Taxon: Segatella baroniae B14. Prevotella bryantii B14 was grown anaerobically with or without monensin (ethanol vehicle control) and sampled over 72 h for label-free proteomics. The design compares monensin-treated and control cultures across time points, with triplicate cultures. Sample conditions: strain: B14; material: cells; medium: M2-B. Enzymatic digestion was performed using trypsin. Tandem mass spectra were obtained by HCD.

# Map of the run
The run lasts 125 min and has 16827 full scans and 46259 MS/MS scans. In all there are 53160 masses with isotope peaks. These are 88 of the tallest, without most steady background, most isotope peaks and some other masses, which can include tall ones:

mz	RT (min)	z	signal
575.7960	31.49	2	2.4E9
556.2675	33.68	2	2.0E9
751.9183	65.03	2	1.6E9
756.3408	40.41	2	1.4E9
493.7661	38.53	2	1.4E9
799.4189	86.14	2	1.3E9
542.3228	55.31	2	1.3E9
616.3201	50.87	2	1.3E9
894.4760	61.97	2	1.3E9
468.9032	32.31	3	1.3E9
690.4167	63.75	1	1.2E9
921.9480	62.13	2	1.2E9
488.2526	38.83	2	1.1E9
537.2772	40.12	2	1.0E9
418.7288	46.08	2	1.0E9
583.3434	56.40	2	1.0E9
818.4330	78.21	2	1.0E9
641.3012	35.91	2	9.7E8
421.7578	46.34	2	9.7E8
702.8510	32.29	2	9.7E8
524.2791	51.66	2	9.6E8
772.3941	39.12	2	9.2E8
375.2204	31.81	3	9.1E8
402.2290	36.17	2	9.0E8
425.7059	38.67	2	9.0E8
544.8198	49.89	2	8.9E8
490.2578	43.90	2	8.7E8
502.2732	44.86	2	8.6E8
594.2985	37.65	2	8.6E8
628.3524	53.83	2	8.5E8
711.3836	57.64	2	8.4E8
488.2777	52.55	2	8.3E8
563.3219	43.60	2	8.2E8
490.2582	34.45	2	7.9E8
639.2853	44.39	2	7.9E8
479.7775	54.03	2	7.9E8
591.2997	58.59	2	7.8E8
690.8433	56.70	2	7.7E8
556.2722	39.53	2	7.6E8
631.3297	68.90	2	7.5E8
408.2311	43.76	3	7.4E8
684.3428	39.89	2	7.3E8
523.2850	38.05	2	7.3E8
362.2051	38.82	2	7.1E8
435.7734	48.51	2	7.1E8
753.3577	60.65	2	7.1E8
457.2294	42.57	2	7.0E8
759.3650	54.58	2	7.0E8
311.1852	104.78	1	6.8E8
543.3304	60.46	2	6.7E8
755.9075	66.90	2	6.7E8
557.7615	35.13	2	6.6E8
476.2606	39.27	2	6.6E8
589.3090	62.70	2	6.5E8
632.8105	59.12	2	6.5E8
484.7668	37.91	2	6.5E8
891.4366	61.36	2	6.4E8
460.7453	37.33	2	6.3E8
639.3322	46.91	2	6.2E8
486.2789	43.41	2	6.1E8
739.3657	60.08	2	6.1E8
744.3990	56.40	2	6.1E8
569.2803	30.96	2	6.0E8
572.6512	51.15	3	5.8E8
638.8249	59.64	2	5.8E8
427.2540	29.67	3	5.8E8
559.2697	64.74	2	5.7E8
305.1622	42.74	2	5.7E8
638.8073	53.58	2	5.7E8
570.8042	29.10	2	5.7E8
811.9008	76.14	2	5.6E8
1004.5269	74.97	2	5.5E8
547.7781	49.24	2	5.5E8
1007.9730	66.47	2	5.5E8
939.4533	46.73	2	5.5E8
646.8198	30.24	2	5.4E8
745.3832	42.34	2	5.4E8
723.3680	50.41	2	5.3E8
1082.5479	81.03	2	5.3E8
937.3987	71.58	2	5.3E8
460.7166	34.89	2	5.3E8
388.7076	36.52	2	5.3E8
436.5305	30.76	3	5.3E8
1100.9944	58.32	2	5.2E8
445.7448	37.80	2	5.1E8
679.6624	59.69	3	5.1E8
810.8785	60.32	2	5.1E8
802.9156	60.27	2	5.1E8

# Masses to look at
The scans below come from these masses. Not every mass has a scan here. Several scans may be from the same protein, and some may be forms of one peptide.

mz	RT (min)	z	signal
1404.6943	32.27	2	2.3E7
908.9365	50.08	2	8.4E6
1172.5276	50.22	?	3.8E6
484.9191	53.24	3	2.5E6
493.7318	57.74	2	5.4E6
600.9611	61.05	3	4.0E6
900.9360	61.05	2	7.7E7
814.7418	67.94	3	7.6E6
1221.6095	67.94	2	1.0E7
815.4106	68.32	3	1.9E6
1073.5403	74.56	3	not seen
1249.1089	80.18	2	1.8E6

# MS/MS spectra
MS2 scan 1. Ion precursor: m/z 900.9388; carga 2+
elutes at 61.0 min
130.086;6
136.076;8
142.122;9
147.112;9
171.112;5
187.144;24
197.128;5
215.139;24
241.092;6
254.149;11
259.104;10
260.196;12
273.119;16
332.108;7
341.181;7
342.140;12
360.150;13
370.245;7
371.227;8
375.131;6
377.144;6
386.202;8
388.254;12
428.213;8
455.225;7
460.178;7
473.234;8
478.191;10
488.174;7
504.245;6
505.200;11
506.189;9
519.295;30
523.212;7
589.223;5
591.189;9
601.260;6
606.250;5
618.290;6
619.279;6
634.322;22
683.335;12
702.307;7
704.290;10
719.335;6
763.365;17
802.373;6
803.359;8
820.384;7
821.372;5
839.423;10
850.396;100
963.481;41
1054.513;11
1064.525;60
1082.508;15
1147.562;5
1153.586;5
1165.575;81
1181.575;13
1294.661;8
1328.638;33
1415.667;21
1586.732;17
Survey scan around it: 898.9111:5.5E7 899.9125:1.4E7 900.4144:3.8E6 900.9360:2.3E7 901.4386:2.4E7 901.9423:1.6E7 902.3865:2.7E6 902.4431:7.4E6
Fragment matches: y1 = 147.112, y2 = 260.196, y3 = 388.254, y4 = 519.295, y5 = 634.322, y6 = 763.365, y7 = 850.396, y8 = 963.481, y9 = 1064.525, y10 = 1165.575, y11 = 1328.638, y12 = 1415.667, y14 = 1586.732, b2 = 215.139, b4 = 386.202, b5 = 473.234, y1-NH3 = 130.086, y3-H2O = 370.245, y3-NH3 = 371.227, y10-H2O = 1147.562, b2-H2O = 197.128, b3-H2O = 254.149, b5-H2O = 455.225, b6-H2O = 618.290, b7-H2O = 719.335, b8-H2O = 820.384, b8-NH3 = 821.372, a2 = 187.144, int GNS-H2O = 241.092, int GNS = 259.104, int TGN = 273.119, int SED = 332.108, int TGNS = 360.150, int DMQ = 375.131, Y immonium = 136.076
Best hit: ITGNSYTTISEDMQIK
How sure: near certain, 99%

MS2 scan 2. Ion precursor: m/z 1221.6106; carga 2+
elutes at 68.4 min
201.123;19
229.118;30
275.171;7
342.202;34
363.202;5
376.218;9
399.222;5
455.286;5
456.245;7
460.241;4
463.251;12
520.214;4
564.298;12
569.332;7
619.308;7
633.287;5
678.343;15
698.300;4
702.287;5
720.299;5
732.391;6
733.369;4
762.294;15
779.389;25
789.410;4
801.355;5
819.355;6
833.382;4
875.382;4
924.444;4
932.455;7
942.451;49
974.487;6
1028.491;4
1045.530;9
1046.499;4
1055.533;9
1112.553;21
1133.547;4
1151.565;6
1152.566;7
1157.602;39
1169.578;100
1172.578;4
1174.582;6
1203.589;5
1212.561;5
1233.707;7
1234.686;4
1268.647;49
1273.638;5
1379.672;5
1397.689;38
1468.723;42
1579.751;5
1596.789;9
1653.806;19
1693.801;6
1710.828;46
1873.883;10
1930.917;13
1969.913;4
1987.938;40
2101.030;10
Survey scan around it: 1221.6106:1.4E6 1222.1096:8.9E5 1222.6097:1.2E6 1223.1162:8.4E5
Fragment matches: y3 = 275.171, y4 = 376.218, y5 = 463.251, y6 = 564.298, y7 = 678.343, y8 = 779.389, y9 = 942.451, y10 = 1055.533, y11 = 1112.553, y12 = 1169.578, y13 = 1268.647, y14 = 1397.689, y15 = 1468.723, y16 = 1596.789, y17 = 1653.806, y18 = 1710.828, y19 = 1873.883, y20 = 1930.917, y21 = 1987.938, y22 = 2101.030, b2 = 229.118, b3 = 342.202, b4 = 455.286, b6 = 569.332, b7 = 732.391, b8 = 789.410, b10 = 974.487, b11 = 1045.530, b12 = 1174.582, b13 = 1273.638, y9-H2O = 924.444, y12-H2O = 1151.565, y14-H2O = 1379.672, y16-NH3 = 1579.751, y18-NH3 = 1693.801, y21-H2O = 1969.913, a2 = 201.123, y12-H2O isotope = 1152.566
Best hit: DLIIGGYGGQAEVGGIYTNTSTGAK
How sure: near certain, 99%

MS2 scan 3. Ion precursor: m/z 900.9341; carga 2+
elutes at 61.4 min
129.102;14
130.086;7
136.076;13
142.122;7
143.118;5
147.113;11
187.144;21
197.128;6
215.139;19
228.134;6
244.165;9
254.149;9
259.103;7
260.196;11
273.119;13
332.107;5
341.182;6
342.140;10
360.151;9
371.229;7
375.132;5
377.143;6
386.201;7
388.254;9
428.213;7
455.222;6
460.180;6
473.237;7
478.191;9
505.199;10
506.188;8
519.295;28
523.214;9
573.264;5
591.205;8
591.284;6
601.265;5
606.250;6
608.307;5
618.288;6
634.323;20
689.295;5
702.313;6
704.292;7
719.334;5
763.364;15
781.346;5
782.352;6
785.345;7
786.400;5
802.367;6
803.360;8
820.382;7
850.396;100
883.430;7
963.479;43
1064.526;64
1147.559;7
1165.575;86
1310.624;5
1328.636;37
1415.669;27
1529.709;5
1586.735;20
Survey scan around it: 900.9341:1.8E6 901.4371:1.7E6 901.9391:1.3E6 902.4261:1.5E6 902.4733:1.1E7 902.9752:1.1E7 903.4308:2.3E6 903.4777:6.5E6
The same precursor as scan 1 and at about the same time. Recurring here: scan 1's y6, y7, y8, y9, y10, y11, y12 and y14.
Fragment matches: y1 = 147.113, y2 = 260.196, y3 = 388.254, y4 = 519.295, y5 = 634.323, y6 = 763.364, y7 = 850.396, y8 = 963.479, y9 = 1064.526, y10 = 1165.575, y11 = 1328.636, y12 = 1415.669, y13 = 1529.709, y14 = 1586.735, b2 = 215.139, b4 = 386.201, b5 = 473.237, y1-H2O = 129.102, y1-NH3 = 130.086, y3-NH3 = 371.229, y10-H2O = 1147.559, y11-H2O = 1310.624, b2-H2O = 197.128, b3-H2O = 254.149, b5-H2O = 455.222, b6-H2O = 618.288, b7-H2O = 719.334, b8-H2O = 820.382, a2 = 187.144, a3 = 244.165, int GNS = 259.103, int TGN = 273.119, int SED = 332.107, int TGNS = 360.151, int DMQ = 375.132, Y immonium = 136.076
Best hit: ITGNSYTTISEDMQIK
How sure: near certain, 99%

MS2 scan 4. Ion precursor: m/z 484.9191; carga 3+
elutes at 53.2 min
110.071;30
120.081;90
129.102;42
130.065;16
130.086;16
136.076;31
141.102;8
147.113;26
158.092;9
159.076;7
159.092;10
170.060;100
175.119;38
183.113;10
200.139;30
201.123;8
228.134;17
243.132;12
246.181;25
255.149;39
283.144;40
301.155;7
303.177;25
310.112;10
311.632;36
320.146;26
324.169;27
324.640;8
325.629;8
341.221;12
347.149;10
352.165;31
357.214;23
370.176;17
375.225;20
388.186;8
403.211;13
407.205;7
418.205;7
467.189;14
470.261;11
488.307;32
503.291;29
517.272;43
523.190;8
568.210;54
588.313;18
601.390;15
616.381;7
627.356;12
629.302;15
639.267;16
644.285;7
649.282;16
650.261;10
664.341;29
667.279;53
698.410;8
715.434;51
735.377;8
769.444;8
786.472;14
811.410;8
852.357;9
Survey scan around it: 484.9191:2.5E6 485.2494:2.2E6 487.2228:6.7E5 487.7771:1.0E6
Fragment matches: y1 = 147.113, y2 = 246.181, y3 = 375.225, y4 = 488.307, y5 = 601.390, y6 = 715.434, y7 = 786.472, b3 = 310.112, b6 = 568.210, b7 = 667.279, b9 = 852.357, y1-H2O = 129.102, y1-NH3 = 130.086, y3-H2O = 357.214, y6-NH3 = 698.410, y7-NH3 = 769.444, b7-NH3++ = 325.629, int NLIE = 470.261, H immonium = 110.071
Best hit: GDHSGNVANLIEVK
How sure: near certain, 99%

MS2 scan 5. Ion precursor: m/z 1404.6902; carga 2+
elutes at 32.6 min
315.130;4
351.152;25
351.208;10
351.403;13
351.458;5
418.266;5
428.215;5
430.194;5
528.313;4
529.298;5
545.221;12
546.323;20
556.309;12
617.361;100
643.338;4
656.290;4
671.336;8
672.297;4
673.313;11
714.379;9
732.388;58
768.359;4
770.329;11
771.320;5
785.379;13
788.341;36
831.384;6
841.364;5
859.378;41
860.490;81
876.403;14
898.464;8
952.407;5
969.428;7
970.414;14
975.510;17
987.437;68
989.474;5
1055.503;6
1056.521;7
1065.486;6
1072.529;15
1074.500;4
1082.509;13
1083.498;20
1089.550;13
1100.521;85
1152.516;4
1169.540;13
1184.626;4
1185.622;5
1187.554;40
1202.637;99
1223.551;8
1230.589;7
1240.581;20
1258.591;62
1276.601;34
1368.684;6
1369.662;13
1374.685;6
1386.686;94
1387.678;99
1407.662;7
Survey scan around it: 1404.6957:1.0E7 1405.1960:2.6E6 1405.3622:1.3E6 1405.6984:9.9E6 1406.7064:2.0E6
Fragment matches: no assignments
Best hit: none found

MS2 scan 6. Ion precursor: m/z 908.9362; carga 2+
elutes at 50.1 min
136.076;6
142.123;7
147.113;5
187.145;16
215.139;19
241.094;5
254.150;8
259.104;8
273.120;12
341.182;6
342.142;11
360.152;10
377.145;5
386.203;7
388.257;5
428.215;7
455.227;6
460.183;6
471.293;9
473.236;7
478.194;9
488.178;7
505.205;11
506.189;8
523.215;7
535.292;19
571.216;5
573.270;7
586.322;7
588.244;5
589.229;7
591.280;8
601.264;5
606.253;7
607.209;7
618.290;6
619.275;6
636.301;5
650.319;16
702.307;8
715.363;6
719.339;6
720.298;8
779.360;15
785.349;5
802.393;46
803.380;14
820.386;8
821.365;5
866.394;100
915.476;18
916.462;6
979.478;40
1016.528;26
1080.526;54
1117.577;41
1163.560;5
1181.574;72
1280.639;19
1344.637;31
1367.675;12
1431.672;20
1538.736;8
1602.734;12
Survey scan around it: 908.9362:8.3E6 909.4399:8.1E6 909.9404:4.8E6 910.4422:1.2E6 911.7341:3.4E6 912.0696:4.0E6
Relative to scan 1, the neutral mass is about 15.99 Da heavier. The peaks in common include scan 1's b2, b4, b5, y1 and y3. Moved by the same mass: that scan's y4 to 535.292, y5 to 650.319, y6 to 779.360, y7 to 866.394, y8 to 979.478.
Fragment matches: y1 = 147.113, y3 = 388.257, y4 = 535.292, y5 = 650.319, y6 = 779.360, y7 = 866.394, y8 = 979.478, y9 = 1080.526, y10 = 1181.574, y11 = 1344.637, y12 = 1431.672, y14 = 1602.734, b2 = 215.139, b4 = 386.203, b5 = 473.236, b6 = 636.301, y4-CH4SO = 471.293, y5-CH4SO = 586.322, y6-CH4SO = 715.363, y7-CH4SO = 802.393, y8-CH4SO = 915.476, y9-CH4SO = 1016.528, y10-CH4SO = 1117.577, y10-H2O = 1163.560, y11-CH4SO = 1280.639, y12-CH4SO = 1367.675, y14-CH4SO = 1538.736, b3-H2O = 254.150, b5-H2O = 455.227, b6-H2O = 618.290, b6-NH3 = 619.275, b7-H2O = 719.339, b8-H2O = 820.386, b8-NH3 = 821.365, a2 = 187.145, int GNS-H2O = 241.094, int GNS = 259.104, int TGN = 273.120, int TGNS = 360.152, Y immonium = 136.076
Best hit: ITGNSYTTISEDM[+15.9949]QIK
How sure: near certain, 99%

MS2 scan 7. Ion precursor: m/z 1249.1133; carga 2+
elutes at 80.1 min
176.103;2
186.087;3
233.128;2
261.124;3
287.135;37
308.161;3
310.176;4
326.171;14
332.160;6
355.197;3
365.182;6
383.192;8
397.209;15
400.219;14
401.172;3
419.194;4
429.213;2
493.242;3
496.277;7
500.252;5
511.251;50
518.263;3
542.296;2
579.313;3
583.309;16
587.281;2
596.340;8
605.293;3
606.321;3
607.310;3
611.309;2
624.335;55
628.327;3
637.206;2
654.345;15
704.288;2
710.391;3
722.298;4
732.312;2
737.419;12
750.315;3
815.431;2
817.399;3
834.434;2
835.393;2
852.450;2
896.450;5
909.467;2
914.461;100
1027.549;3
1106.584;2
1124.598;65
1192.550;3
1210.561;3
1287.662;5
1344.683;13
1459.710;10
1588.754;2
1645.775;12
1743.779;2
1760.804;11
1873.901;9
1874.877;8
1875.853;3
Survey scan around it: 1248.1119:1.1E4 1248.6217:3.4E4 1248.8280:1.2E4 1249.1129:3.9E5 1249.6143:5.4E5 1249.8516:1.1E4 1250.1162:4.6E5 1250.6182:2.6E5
Fragment matches: no assignments
Best hit: none found

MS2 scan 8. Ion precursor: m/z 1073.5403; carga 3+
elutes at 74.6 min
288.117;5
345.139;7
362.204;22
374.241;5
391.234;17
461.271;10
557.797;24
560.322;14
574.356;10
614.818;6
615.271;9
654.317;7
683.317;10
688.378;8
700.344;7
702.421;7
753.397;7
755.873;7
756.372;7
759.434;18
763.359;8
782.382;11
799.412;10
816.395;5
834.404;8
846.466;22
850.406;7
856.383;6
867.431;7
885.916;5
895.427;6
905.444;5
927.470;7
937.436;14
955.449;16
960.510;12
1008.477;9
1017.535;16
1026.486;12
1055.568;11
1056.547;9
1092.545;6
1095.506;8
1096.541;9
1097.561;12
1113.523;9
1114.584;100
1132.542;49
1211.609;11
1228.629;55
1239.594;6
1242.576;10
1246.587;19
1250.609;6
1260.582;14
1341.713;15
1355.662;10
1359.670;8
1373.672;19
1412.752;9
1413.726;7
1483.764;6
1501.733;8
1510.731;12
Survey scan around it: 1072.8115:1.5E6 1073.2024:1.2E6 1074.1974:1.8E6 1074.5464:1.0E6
Fragment matches: no assignments
Best hit: unidentified

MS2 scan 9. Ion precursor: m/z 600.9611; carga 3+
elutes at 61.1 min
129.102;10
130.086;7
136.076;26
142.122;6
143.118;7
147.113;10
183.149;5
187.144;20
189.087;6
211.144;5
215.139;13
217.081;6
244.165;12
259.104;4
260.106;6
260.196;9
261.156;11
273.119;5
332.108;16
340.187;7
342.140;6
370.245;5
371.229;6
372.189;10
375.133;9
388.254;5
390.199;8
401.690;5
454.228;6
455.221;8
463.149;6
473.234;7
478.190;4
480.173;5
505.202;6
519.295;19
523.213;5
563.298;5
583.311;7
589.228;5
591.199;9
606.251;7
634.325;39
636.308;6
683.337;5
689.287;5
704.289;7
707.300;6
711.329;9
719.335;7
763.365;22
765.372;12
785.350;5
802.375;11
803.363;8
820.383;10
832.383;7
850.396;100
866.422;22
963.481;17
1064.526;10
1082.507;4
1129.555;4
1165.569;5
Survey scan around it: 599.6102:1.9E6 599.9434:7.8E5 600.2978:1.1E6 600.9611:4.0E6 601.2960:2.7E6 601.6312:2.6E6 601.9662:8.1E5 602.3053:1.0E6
The same neutral mass as scan 1, in a different charge state and at about the same time. Recurring here: scan 1's y3, y4, y5, y6, y7, y8, y9 and y10.
Fragment matches: y1 = 147.113, y2 = 260.196, y3 = 388.254, y4 = 519.295, y5 = 634.325, y6 = 763.365, y7 = 850.396, y8 = 963.481, y9 = 1064.526, y10 = 1165.569, b2 = 215.139, b5 = 473.234, y1-H2O = 129.102, y1-NH3 = 130.086, y3-H2O = 370.245, y3-NH3 = 371.229, y7-H2O = 832.383, y14-NH3++ = 785.350, b5-H2O = 455.221, b7-H2O = 719.335, b8-H2O = 820.383, a2 = 187.144, a3 = 244.165, int SE-CO = 189.087, int SE = 217.081, int GNS = 259.104, int MQ = 260.106, int TGN = 273.119, int SED = 332.108, int DMQ = 375.133, int SEDM = 463.149, Y immonium = 136.076
Best hit: ITGNSYTTISEDMQIK
How sure: near certain, 99%

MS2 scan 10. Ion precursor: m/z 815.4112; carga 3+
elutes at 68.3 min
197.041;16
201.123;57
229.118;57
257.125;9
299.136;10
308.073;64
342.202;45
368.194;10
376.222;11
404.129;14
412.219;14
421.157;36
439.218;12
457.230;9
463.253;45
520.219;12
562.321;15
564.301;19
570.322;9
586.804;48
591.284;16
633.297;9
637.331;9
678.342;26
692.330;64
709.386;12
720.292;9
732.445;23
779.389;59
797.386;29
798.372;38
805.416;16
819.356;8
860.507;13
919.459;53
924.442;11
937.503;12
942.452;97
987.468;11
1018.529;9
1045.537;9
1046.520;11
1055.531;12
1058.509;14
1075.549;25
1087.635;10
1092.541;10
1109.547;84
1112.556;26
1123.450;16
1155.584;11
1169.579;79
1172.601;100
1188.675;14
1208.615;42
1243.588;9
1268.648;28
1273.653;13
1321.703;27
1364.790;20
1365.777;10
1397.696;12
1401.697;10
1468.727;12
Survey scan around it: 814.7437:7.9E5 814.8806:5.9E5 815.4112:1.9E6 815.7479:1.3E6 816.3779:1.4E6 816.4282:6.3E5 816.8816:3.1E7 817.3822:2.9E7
Fragment matches: y4 = 376.222, y5 = 463.253, y6 = 564.301, y7 = 678.342, y8 = 779.389, y9 = 942.452, y10 = 1055.531, y11 = 1112.556, y12 = 1169.579, y13 = 1268.648, y14 = 1397.696, y15 = 1468.727, b2 = 229.118, b3 = 342.202, b11 = 1045.537, b13 = 1273.653, y9-H2O = 924.442, y24-NH3++ = 1155.584, a2 = 201.123, int GQA = 257.125
Best hit: DLIIGGYGGQAEVGGIYTNTSTGAK via the M+2 peak
How sure: near certain, 99%

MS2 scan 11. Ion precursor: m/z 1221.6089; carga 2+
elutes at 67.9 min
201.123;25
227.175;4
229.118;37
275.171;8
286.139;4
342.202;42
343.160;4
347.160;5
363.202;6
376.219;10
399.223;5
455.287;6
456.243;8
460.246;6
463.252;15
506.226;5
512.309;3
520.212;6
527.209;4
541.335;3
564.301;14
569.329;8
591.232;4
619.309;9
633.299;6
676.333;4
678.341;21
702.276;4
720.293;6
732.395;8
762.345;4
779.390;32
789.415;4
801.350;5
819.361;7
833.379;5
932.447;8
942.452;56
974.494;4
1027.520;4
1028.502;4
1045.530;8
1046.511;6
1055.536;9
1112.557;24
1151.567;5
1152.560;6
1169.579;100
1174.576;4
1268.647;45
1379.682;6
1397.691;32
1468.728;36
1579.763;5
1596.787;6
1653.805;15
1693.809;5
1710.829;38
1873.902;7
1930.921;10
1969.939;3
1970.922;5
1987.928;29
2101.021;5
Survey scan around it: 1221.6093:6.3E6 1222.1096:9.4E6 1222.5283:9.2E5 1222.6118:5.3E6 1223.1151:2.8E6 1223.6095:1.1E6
Same precursor as scan 2 and at about the same time. Recurring here: that scan's y15, y16, y17, y18, y19, y20, y21 and y22.
Fragment matches: y3 = 275.171, y4 = 376.219, y5 = 463.252, y6 = 564.301, y7 = 678.341, y8 = 779.390, y9 = 942.452, y10 = 1055.536, y11 = 1112.557, y12 = 1169.579, y13 = 1268.647, y14 = 1397.691, y15 = 1468.728, y16 = 1596.787, y17 = 1653.805, y18 = 1710.829, y19 = 1873.902, y20 = 1930.921, y21 = 1987.928, y22 = 2101.021, b2 = 229.118, b3 = 342.202, b4 = 455.287, b5 = 512.309, b6 = 569.329, b7 = 732.395, b8 = 789.415, b10 = 974.494, b11 = 1045.530, b12 = 1174.576, y12-H2O = 1151.567, y12-NH3 = 1152.560, y14-H2O = 1379.682, y16-NH3 = 1579.763, y18-NH3 = 1693.809, y21-H2O = 1969.939, y21-NH3 = 1970.922, b11-H2O = 1027.520, b11-NH3 = 1028.502, a2 = 201.123, a6 = 541.335, int LI = 227.175, int EVG = 286.139, int EVGG = 343.160
Best hit: DLIIGGYGGQAEVGGIYTNTSTGAK
How sure: near certain, 99%

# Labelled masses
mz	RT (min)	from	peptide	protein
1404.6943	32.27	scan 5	unknown	-
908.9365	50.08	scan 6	ITGNSYTTISEDM[+15.9949]QIK	Putative lipoprotein (D8DUU5)
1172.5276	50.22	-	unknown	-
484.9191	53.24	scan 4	GDHSGNVANLIEVK	Putative membrane protein (D8DV56)
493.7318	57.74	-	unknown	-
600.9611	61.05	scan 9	ITGNSYTTISEDMQIK	Putative lipoprotein (D8DUU5)
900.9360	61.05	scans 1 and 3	ITGNSYTTISEDMQIK	Putative lipoprotein (D8DUU5)
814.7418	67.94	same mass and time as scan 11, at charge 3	DLIIGGYGGQAEVGGIYTNTSTGAK	Putative lipoprotein (D8DUU5)
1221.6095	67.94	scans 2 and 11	DLIIGGYGGQAEVGGIYTNTSTGAK	Putative lipoprotein (D8DUU5)
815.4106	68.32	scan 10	DLIIGGYGGQAEVGGIYTNTSTGAK via the M+2 peak	Putative lipoprotein (D8DUU5)
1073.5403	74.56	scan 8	unknown	-
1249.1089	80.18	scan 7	unknown	-

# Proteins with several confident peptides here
- Scans 1, 2, 3, 6, 9, 10 and 11: 2 peptides of Putative lipoprotein (PBR_1848, D8DUU5, Segatella baroniae). These scans cover residues 58-73 and 123-147 of its 284 residues.